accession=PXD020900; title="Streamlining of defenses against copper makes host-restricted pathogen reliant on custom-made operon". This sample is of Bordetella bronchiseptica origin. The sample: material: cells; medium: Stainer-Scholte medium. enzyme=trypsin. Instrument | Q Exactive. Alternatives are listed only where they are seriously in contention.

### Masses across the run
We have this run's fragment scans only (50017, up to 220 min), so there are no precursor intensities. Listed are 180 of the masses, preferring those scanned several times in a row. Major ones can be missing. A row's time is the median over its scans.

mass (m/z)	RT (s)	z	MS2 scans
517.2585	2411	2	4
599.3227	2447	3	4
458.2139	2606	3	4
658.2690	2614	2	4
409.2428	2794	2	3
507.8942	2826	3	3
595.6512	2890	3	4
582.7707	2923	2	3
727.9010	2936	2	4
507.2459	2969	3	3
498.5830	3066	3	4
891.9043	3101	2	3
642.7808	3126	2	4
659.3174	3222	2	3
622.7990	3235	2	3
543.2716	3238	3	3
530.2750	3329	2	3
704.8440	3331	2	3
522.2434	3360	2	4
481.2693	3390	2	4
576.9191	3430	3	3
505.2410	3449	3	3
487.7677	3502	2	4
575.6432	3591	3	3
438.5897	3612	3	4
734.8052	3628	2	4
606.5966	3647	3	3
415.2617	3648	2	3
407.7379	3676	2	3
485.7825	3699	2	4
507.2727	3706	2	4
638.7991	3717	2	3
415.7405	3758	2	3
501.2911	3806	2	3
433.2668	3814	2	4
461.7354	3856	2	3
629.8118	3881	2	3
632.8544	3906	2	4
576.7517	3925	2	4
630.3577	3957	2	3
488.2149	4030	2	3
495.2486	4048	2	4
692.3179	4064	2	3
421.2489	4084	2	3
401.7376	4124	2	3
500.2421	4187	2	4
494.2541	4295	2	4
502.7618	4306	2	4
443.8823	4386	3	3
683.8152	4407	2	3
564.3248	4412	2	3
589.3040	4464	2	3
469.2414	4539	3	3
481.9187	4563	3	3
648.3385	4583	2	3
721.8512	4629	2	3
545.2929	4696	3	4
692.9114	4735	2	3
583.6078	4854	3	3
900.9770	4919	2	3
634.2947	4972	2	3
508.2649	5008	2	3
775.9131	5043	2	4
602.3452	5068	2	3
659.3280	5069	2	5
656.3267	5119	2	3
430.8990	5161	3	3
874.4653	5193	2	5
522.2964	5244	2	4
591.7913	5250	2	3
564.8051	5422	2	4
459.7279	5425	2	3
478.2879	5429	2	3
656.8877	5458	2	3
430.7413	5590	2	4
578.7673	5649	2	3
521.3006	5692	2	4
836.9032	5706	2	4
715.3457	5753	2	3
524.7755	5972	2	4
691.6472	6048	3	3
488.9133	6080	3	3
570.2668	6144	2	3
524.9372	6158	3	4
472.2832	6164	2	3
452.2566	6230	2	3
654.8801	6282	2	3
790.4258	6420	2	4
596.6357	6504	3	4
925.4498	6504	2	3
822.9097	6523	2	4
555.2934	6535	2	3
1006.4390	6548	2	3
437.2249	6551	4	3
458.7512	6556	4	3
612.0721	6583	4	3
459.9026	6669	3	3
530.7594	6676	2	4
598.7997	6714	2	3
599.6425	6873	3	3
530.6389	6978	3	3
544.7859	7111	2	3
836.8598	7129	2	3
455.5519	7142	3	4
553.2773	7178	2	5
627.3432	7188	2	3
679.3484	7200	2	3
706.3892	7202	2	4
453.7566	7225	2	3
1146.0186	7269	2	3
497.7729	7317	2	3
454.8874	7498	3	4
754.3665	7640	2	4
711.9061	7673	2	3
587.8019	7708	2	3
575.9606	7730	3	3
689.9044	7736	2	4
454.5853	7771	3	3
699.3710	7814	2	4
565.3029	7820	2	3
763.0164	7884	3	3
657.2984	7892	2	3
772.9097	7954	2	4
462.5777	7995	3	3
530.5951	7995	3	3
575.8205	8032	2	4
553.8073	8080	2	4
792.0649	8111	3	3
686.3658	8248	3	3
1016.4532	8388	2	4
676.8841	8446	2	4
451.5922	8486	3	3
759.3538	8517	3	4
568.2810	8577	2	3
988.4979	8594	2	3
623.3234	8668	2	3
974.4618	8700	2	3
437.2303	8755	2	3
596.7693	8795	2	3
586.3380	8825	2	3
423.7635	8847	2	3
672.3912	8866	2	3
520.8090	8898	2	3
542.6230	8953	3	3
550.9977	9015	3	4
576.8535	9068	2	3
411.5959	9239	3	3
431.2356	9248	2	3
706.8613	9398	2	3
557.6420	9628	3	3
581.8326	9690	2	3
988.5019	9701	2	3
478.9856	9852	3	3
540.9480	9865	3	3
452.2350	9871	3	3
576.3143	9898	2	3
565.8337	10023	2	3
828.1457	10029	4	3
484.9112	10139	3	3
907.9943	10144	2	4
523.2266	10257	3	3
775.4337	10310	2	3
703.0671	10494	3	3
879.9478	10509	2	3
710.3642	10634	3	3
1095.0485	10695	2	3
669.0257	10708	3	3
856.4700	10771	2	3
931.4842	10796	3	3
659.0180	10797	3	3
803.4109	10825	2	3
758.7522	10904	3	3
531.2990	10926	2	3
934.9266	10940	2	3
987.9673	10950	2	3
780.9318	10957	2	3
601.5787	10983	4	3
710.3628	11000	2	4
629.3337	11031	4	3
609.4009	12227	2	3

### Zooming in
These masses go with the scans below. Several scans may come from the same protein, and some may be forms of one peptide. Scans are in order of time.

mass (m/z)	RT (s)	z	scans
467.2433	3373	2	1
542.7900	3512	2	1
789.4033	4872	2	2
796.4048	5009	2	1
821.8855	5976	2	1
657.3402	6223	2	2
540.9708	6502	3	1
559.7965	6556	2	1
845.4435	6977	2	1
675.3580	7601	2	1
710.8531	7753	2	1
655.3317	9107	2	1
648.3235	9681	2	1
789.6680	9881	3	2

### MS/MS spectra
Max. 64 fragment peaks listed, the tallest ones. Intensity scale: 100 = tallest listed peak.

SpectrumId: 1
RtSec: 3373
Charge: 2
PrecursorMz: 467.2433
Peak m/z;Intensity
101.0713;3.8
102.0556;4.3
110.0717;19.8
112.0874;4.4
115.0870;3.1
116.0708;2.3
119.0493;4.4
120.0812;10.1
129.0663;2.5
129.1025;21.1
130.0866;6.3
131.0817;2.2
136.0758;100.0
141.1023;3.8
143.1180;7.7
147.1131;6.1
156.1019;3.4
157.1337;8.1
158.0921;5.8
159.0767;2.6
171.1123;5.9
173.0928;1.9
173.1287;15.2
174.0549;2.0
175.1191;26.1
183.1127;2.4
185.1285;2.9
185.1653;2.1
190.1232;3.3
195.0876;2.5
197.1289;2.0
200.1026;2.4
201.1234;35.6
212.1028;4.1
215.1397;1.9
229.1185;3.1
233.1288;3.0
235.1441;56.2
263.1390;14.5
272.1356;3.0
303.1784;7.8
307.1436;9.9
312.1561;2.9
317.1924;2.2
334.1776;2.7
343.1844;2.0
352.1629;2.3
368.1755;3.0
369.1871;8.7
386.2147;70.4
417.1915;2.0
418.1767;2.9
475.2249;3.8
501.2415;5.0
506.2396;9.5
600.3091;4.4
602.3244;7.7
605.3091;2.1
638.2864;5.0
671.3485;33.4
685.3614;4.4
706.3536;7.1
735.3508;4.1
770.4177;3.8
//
Labelled peaks: Y immonium = 136.0758, y3 = 386.2147, a2 = 235.1441, y6 = 671.3485, y1 = 175.1191, b2 = 263.1390, y3-NH3 = 369.1871, int(VA-CO) = 143.1180, int(VA) = 171.1123, y1-NH3 = 158.0921, y4 = 501.2415, R-NH3 immonium = 112.0874, y5 = 600.3091, int(PN) = 212.1028, y7 = 770.4177, y2-NH3 = 272.1356, int(VDP) = 312.1561, b3 = 334.1776
Likeliest peptide: YVAVDPNR
Confidence in the match: 99%
Close rivals: nothing close
Protein: Sugar-specific transcriptional regulator, TrmB family (L490_3376, A0ABR4RF84)

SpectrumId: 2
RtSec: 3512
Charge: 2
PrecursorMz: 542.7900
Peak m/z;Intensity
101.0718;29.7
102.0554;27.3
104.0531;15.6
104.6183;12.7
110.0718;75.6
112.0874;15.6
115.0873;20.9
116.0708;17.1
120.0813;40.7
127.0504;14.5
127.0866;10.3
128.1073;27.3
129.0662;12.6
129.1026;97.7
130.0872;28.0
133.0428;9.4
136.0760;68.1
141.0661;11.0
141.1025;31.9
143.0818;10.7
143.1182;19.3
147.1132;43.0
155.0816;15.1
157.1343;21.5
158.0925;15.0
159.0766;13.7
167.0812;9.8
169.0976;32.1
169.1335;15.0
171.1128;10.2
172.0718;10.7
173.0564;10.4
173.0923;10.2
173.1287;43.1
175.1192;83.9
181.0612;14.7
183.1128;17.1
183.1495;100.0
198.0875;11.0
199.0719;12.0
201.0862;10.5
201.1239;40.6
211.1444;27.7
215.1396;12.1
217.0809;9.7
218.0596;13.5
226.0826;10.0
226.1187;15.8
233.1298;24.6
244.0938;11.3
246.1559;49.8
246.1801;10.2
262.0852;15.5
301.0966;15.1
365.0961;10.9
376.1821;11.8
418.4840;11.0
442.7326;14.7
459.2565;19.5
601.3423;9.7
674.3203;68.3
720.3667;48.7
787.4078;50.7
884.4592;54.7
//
Labelled peaks: no ion series assigned
Likeliest peptide: unidentified

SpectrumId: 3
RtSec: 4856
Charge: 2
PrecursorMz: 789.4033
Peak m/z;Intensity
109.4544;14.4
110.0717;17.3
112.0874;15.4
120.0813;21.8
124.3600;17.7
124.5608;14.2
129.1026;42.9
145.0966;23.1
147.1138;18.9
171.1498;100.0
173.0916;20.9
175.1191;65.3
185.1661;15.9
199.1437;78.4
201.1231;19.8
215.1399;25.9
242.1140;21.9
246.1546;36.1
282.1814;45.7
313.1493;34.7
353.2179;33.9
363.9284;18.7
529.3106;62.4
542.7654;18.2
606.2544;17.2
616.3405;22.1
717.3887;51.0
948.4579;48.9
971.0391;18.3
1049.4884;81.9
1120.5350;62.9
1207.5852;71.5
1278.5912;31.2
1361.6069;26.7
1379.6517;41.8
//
Labelled peaks: a2 = 171.1498, b11 = 1049.4884, b2 = 199.1437, y12 = 1207.5852, y1 = 175.1191, y11 = 1120.5350, y5 = 529.3106, y7 = 717.3887, y9 = 948.4579, b3-H2O = 282.1814, y14 = 1379.6517, y2 = 246.1546, b4-H2O = 353.2179, y13 = 1278.5912, int(TA-CO) = 145.0966, y6 = 616.3405, int(TA) = 173.0916, int(VT) = 201.1231, R-NH3 immonium = 112.0874
Likeliest peptide: VVTASATC(cam)ATSPSVAR
Confidence in the match: 99%
Close rivals: nothing close
Protein: N-acetyltransferase YedL (L490_2068, A0ABR4RAC6)

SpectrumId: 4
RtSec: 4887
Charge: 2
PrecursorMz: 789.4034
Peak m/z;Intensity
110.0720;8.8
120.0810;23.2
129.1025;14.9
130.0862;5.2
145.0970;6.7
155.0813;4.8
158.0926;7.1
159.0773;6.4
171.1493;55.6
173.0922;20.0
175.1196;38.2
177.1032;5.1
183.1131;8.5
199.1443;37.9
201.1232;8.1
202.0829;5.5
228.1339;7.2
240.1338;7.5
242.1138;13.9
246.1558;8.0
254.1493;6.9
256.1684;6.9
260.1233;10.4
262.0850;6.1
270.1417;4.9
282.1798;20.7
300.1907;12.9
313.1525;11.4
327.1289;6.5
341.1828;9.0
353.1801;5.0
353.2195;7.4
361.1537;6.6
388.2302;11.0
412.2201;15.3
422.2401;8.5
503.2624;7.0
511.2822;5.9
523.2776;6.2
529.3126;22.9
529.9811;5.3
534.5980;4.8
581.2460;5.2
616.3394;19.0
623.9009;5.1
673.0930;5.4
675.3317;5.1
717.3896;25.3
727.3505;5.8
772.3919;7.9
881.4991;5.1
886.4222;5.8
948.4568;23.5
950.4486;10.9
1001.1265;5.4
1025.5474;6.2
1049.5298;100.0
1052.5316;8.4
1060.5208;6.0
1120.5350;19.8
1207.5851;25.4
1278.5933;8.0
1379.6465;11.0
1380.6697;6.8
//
The same precursor as scan 3. Recurring here: scan 3's y5, y6, y7, y9, y11, y12, y13 and y14.
Labelled peaks: a2 = 171.1493, y1 = 175.1196, b2 = 199.1443, y12 = 1207.5851, y7 = 717.3896, y9 = 948.4568, y5 = 529.3126, b3-H2O = 282.1798, int(TA) = 173.0922, y11 = 1120.5350, y6 = 616.3394, int(TAS-H2O) = 242.1138, b3 = 300.1907, y14 = 1379.6465, int(TAS) = 260.1233, int(VT-H2O) = 183.1131, int(VT) = 201.1232, y13 = 1278.5933, y2 = 246.1558, b4-H2O = 353.2195, y1-NH3 = 158.0926, int(TA-CO) = 145.0970, int(AS) = 159.0773, int(TC(cam)) = 262.0850, b6-H2O = 511.2822, int(TA-H2O) = 155.0813
Likeliest peptide: VVTASATC(cam)ATSPSVAR
Confidence in the match: 99%
Close rivals: nothing close
Protein: N-acetyltransferase YedL (L490_2068, A0ABR4RAC6)

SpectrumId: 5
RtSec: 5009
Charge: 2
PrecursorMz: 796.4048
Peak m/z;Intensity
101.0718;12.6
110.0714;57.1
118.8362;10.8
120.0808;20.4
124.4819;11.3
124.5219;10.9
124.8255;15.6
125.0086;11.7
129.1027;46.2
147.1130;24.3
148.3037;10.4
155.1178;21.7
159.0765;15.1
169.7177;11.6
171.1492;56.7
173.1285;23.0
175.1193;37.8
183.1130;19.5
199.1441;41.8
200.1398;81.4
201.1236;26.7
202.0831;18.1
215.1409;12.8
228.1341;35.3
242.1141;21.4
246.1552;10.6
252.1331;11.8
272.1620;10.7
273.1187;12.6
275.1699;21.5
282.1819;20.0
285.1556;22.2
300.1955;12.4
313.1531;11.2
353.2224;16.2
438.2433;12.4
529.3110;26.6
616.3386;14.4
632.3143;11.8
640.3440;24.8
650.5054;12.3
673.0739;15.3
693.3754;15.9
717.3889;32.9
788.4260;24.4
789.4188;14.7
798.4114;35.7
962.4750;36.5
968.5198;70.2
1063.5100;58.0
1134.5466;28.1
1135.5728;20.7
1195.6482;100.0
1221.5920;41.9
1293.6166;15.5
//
Against scan 4, the neutral mass is about 14.00 Da heavier. The peaks in common include scan 4's b2, b3, y1, y2, y5, y6 and y7. Shifted by that mass: that scan's y9 to 962.4750, y11 to 1134.5466, y12 to 1221.5920.
Labelled peaks: b11 = 1063.5100, a2 = 171.1492, y12 = 1221.5920, b2 = 199.1441, y1 = 175.1193, y9 = 962.4750, y7 = 717.3889, y11 = 1134.5466, y5 = 529.3110, y8 = 788.4260, b3-H2O = 282.1819, b4-H2O = 353.2224, y6 = 616.3386, b3 = 300.1955, int(VTA) = 272.1620, y2 = 246.1552
Likeliest peptide: VVTASATC(pam)ATSPSVAR
Confidence in the match: 90%
Close rivals: nothing close
Protein: N-acetyltransferase YedL (L490_2068, A0ABR4RAC6)

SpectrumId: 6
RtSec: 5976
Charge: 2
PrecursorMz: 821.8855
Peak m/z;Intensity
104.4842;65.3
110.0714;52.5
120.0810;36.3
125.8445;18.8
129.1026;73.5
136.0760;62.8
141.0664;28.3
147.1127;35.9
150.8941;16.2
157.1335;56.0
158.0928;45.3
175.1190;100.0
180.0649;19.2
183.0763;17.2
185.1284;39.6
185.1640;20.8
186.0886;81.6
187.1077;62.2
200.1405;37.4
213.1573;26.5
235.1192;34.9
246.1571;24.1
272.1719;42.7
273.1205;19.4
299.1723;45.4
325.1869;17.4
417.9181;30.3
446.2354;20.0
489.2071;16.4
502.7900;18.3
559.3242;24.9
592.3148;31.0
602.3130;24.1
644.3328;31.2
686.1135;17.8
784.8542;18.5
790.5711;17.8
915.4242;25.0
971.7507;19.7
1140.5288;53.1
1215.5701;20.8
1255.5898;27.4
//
Labelled peaks: y1 = 175.1190, b10 = 1140.5288, H immonium = 110.0714, y1-NH3 = 158.0928, F immonium = 120.0810, y5 = 602.3130, y2 = 246.1571
Likeliest peptide: VEADDHFQVVC(cam)PAR
Confidence in the match: 40%
Close rivals: anything else, 60%
Protein: Sulfopyruvate decarboxylase, alpha subunit (L490_3388, A0ABR4RFJ3), if the peptide is right

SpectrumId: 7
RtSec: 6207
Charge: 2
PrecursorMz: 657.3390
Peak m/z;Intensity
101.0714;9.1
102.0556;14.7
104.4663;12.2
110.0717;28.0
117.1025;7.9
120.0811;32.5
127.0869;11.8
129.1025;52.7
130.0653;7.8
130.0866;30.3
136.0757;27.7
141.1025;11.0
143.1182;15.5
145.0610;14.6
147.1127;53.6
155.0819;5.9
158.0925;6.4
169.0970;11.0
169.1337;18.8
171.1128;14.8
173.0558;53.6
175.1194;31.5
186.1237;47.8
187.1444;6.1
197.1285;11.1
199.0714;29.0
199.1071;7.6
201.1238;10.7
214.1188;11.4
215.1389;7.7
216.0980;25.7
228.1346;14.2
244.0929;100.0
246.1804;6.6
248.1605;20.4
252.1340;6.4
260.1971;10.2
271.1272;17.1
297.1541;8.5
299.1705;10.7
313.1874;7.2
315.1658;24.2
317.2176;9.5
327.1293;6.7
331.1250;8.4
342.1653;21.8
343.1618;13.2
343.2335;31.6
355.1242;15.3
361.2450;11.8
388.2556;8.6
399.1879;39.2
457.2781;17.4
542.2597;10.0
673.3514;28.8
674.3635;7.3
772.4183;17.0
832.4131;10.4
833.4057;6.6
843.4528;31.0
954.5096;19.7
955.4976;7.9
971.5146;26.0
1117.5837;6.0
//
Labelled peaks: b3 = 244.0929, b2 = 173.0558, y1 = 147.1127, y1-H2O = 129.1025, y3 = 343.2335, y8 = 843.4528, y1-NH3 = 130.0866, y6 = 673.3514, y9 = 971.5146, a3 = 216.0980, a4 = 315.1658, y4 = 457.2781, y7 = 772.4183, E immonium = 102.0556, a2 = 145.0610, int(GAV) = 228.1346, b4 = 343.1618, int(AVQ) = 299.1705, b6 = 542.2597, Q immonium = 101.0714, int(SEN) = 331.1250, y2 = 246.1804
Likeliest peptide: N(deam)GAVQAVSENPVK
Confidence in the match: 98%
Close rivals: nothing close
Protein: Sugar-specific transcriptional regulator, TrmB family (L490_3376, A0ABR4RF84)

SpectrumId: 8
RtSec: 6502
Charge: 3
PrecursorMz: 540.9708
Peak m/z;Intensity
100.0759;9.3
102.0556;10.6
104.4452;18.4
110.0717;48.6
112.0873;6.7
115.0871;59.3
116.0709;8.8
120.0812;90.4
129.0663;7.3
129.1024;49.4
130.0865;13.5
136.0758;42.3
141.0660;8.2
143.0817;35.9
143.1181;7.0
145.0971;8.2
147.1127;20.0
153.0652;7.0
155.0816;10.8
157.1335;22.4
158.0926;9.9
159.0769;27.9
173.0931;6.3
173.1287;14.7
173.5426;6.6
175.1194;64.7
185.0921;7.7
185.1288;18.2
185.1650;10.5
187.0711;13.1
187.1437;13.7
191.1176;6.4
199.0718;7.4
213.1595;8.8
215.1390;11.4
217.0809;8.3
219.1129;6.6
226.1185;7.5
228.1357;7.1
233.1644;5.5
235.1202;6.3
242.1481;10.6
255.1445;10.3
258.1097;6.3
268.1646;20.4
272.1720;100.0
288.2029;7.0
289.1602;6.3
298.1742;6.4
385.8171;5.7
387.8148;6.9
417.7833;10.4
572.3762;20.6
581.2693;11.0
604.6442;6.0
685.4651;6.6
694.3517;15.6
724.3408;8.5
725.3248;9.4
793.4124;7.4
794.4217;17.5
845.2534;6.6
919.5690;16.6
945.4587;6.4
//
Labelled peaks: a2 = 115.0871, y1-H2O = 129.1024, H immonium = 110.0717, b2 = 143.0817, y5 = 572.3762, y1 = 147.1127, y8 = 919.5690, y1-NH3 = 130.0865, E immonium = 102.0556, y6 = 685.4651, int(LPS) = 298.1742, b3 = 258.1097
Likeliest peptide: AADTTLEPHLPSLKK
Confidence in the match: 85%
Close rivals: anything else, 15%
Protein: Sugar-specific transcriptional regulator, TrmB family (L490_3376, A0ABR4RF84)

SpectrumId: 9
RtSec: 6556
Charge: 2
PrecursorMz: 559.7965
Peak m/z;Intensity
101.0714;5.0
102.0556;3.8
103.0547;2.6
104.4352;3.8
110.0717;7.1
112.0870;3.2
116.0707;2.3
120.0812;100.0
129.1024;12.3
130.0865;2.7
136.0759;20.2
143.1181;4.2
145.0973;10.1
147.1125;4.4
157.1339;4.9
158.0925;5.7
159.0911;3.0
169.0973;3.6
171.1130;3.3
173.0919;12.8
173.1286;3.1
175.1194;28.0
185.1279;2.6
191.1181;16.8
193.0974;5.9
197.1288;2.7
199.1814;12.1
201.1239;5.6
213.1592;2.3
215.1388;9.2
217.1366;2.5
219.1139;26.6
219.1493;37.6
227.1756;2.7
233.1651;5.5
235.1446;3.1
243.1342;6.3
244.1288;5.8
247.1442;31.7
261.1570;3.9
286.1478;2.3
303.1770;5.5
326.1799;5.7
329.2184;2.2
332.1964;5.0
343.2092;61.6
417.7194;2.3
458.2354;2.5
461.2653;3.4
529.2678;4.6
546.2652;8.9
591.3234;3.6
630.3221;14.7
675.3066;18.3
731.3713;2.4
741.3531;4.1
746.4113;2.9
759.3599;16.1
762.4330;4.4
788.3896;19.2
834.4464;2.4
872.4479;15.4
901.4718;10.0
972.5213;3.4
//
Labelled peaks: F immonium = 120.0812, y3 = 343.2092, a2 = 219.1493, b2 = 247.1442, y1 = 175.1194, y7 = 759.3599, y8 = 872.4479, y6 = 630.3221, int(TA) = 173.0919, int(TA-CO) = 145.0973, int(LE-CO) = 215.1388, int(LE) = 243.1342, y3-NH3 = 326.1799, y1-NH3 = 158.0925, y5 = 529.2678, y7-H2O = 741.3531, E immonium = 102.0556, int(PA) = 169.0973, R-NH3 immonium = 112.0870, y4 = 458.2354
Likeliest peptide: VFLETADPAR
Confidence in the match: 99%
Close rivals: nothing close
Protein: Sugar-specific transcriptional regulator, TrmB family (L490_3376, A0ABR4RF84)
Another precursor seems to contribute: FALIENEQR, charge 2, m/z 560.29; its peaks: b2 = 219.1139, y2 = 303.1770, b3 = 332.1964, y4 = 546.2652, y5 = 675.3066, y6 = 788.3896, y7 = 901.4718

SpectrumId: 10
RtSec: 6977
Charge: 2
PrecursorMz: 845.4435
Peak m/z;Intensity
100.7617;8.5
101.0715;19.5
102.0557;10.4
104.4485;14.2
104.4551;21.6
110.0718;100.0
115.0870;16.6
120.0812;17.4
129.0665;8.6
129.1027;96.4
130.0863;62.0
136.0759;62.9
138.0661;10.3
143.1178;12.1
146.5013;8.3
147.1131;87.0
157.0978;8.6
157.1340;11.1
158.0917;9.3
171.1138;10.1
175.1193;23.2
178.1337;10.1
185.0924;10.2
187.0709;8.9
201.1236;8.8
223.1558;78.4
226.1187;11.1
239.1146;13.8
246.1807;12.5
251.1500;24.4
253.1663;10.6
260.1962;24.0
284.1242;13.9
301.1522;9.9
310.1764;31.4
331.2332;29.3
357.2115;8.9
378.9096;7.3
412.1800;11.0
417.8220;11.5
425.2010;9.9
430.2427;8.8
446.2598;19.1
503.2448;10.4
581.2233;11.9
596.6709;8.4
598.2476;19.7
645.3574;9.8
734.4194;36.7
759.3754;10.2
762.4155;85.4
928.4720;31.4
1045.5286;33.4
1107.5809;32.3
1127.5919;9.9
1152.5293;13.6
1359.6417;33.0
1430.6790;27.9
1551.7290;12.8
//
Labelled peaks: y1-H2O = 129.1027, y1 = 147.1131, b6 = 762.4155, Y immonium = 136.0759, y1-NH3 = 130.0863, a6 = 734.4194, b9 = 1045.5286, b12 = 1359.6417, y9 = 928.4720, y3 = 331.2332, b13 = 1430.6790, y2 = 260.1962, int(PADQAD) = 598.2476, Q immonium = 101.0715, y4 = 446.2598, int(PAD) = 284.1242, int(PADQ) = 412.1800, b2-NH3 = 253.1663, E immonium = 102.0557, y6 = 645.3574, b7++ = 430.2427
Likeliest peptide: LRESYLPADQADALK
Confidence in the match: 99%
Close rivals: nothing close
Protein: Sugar-specific transcriptional regulator, TrmB family (L490_3376, A0ABR4RF84)

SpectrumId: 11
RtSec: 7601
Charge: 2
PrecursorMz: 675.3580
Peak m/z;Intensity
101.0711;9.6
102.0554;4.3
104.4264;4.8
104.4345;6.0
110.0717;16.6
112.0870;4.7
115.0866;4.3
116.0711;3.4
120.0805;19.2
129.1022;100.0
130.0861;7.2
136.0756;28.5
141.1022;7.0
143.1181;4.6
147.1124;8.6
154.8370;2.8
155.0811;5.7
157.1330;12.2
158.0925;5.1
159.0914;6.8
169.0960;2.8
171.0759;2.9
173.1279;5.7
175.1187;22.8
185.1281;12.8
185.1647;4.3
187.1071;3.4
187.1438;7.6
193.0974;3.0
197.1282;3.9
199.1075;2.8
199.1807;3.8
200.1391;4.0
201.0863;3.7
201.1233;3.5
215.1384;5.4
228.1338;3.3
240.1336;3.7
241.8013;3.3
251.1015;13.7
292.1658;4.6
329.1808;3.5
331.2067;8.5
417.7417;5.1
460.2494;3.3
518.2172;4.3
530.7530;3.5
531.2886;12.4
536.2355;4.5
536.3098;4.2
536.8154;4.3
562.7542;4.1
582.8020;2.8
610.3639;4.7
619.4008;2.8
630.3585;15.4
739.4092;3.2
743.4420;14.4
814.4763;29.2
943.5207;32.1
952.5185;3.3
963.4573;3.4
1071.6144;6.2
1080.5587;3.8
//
Labelled peaks: y9 = 943.5207, y8 = 814.4763, Y immonium = 136.0756, y1 = 175.1187, y6 = 630.3585, y7 = 743.4420, a2 = 251.1015, y5 = 531.2886, y3 = 331.2067, y10 = 1071.6144, y1-NH3 = 158.0925, R-NH3 immonium = 112.0870, b4 = 536.2355, b4-H2O = 518.2172, y10++ isotope = 536.8154, E immonium = 102.0554, y10++ = 536.3098, int(KEA) = 329.1808, y4 = 460.2494
Likeliest peptide: DYKEALVAEVGR
Confidence in the match: 99%
Close rivals: nothing close
Protein: Sugar-specific transcriptional regulator, TrmB family (L490_3376, A0ABR4RF84)

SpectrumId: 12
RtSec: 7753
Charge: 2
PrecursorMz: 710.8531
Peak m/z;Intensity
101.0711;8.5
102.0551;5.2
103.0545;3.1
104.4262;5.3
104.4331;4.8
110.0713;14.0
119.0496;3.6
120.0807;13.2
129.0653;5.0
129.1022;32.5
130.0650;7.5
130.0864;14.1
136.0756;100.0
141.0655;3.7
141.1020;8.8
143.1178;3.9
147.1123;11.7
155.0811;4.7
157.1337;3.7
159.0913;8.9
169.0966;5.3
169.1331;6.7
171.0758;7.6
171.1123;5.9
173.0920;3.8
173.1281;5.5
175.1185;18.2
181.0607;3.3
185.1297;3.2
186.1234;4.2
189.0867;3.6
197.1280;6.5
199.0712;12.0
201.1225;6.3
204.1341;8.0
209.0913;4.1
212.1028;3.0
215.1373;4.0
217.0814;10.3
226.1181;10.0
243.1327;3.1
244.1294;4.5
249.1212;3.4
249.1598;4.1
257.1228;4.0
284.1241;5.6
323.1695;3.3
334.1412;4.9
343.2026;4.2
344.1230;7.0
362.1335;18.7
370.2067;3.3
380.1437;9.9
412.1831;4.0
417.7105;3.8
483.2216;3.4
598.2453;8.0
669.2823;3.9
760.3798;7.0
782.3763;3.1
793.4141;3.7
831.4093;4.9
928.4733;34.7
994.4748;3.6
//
Labelled peaks: Y immonium = 136.0756, y9 = 928.4733, y1-H2O = 129.1022, b3-H2O = 362.1335, y1-NH3 = 130.0864, b2-H2O = 199.0712, y1 = 147.1123, b2 = 217.0814, b3 = 380.1437, int(PA-CO) = 141.1020, Q immonium = 101.0711, int(PADQAD) = 598.2453, y7 = 760.3798, int(PAD) = 284.1241, int(PA) = 169.0966, a1 = 102.0551, int(PADQ) = 412.1831, int(AL-CO) = 157.1337, a2 = 189.0867, int(PADQA) = 483.2216, int(AL) = 185.1297
Likeliest peptide: ESYLPADQADALK
Confidence in the match: 99%
Close rivals: nothing close
Protein: Sugar-specific transcriptional regulator, TrmB family (L490_3376, A0ABR4RF84)

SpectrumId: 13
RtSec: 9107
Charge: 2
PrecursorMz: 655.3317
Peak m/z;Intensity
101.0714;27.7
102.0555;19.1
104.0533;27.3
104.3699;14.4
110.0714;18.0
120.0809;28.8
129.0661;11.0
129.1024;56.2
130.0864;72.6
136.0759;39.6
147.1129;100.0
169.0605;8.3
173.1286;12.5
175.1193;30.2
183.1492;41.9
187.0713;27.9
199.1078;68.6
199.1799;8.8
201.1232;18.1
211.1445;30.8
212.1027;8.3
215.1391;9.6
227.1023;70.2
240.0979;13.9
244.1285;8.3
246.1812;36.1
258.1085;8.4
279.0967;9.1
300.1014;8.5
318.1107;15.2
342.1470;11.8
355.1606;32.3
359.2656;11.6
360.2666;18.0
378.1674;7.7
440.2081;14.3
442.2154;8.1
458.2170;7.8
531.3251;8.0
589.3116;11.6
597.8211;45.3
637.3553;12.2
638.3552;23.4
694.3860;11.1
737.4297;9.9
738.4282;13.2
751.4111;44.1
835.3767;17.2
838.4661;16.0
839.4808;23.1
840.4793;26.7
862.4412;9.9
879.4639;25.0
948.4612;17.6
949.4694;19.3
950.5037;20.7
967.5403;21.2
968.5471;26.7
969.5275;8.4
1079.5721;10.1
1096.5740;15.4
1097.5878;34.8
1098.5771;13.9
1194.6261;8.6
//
Labelled peaks: y7 = 751.4111, Y immonium = 136.0759, y1 = 175.1193, b2 = 187.0713, Q immonium = 101.0714, M immonium = 104.0533, y8 = 879.4639, a1 = 102.0555, b3 = 318.1107, y6 = 694.3860, y8-NH3 = 862.4412, b3-H2O = 300.1014, b2-H2O = 169.0605, y5 = 531.3251
Likeliest peptide: EGMLQGYSGLVR
Confidence in the match: 99%
Close rivals: nothing close
Protein: N-acetyltransferase YedL (L490_2068, A0ABR4RAC6)

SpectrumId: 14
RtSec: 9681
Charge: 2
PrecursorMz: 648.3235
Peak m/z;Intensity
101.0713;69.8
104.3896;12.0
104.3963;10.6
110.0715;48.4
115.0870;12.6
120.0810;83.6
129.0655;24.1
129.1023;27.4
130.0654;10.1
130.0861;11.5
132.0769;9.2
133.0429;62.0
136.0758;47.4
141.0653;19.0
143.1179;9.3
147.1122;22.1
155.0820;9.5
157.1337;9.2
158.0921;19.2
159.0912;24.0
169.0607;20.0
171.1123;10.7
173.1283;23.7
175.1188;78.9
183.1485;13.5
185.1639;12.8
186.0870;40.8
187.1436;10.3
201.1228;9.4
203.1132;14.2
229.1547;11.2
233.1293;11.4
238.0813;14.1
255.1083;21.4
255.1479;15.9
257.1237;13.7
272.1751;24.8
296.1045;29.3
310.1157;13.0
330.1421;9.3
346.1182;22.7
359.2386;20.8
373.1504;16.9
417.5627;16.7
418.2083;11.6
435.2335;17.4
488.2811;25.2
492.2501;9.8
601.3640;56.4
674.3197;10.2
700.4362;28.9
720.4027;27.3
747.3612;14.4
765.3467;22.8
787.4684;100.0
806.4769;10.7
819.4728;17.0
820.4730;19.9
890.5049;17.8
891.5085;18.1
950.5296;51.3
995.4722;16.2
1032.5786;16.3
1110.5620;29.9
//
Labelled peaks: y7 = 787.4684, y1 = 175.1188, C(cam) immonium = 133.0429, y5 = 601.3640, y8 = 950.5296, Y immonium = 136.0758, b2 = 186.0870, y9 = 1110.5620, y6 = 700.4362, y4 = 488.2811, b3 = 346.1182, y3 = 359.2386, b2-NH3 = 169.0607, a2 = 158.0921
Likeliest peptide: ANC(cam)YSVLEALR
Confidence in the match: 99%
Close rivals: nothing close
Protein: Sugar-specific transcriptional regulator, TrmB family (L490_3376, A0ABR4RF84)
Another precursor seems to contribute: GAQFAVALTPYR, charge 2, m/z 647.35; its peaks: b2 = 129.0655, b3 = 257.1237, y3 = 435.2335, y6 = 720.4027, y7 = 819.4728, y8 = 890.5049

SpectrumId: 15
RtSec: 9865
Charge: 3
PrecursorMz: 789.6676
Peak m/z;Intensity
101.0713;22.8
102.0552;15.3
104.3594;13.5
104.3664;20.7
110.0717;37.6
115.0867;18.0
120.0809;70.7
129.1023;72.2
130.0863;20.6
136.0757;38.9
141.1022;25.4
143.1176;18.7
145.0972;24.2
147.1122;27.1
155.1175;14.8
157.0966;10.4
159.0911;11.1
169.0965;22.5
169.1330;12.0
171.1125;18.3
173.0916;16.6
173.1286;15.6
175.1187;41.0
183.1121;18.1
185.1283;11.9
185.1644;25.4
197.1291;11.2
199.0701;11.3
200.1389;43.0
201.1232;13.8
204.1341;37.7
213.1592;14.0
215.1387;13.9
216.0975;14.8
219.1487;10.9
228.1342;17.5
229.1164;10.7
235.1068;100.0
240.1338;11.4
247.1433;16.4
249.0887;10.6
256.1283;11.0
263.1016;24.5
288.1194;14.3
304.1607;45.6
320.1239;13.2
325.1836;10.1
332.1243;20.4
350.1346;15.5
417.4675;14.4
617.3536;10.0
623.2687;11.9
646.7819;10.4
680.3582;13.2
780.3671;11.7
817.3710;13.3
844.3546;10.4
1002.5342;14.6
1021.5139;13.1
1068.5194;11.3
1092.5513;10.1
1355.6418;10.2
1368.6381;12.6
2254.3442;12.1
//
Labelled peaks: no ion series assigned
Likeliest peptide: unknown

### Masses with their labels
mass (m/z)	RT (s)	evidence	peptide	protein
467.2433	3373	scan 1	YVAVDPNR	Sugar-specific transcriptional regulator, TrmB family (A0ABR4RF84)
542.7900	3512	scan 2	unassigned	-
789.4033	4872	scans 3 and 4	VVTASATC(cam)ATSPSVAR	N-acetyltransferase YedL (A0ABR4RAC6)
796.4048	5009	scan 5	VVTASATC(pam)ATSPSVAR	N-acetyltransferase YedL (A0ABR4RAC6)
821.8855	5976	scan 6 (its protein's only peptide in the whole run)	VEADDHFQVVC(cam)PAR (only a guess)	Sulfopyruvate decarboxylase, alpha subunit (A0ABR4RFJ3), if the peptide is right (rests on one peptide)
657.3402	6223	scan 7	N(deam)GAVQAVSENPVK	Sugar-specific transcriptional regulator, TrmB family (A0ABR4RF84)
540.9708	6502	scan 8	AADTTLEPHLPSLKK	Sugar-specific transcriptional regulator, TrmB family (A0ABR4RF84)
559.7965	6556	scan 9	VFLETADPAR	Sugar-specific transcriptional regulator, TrmB family (A0ABR4RF84)
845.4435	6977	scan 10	LRESYLPADQADALK	Sugar-specific transcriptional regulator, TrmB family (A0ABR4RF84)
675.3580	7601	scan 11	DYKEALVAEVGR	Sugar-specific transcriptional regulator, TrmB family (A0ABR4RF84)
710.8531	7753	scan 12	ESYLPADQADALK	Sugar-specific transcriptional regulator, TrmB family (A0ABR4RF84)
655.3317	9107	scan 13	EGMLQGYSGLVR	N-acetyltransferase YedL (A0ABR4RAC6)
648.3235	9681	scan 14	ANC(cam)YSVLEALR	Sugar-specific transcriptional regulator, TrmB family (A0ABR4RF84)
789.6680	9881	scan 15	unassigned	-

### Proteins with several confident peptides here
- Scans 1, 7, 8, 9, 10, 11, 12 and 14: 8 peptides of Sugar-specific transcriptional regulator, TrmB family (L490_3376, A0ABR4RF84). These scans cover residues 51-61, 63-83, 143-157, 207-218 and 266-290 of its 298 residues.
- Scans 3, 4, 5 and 13: 2 peptides of N-acetyltransferase YedL (L490_2068, A0ABR4RAC6). These scans cover residues 55-66 and 268-283 of its 297 residues.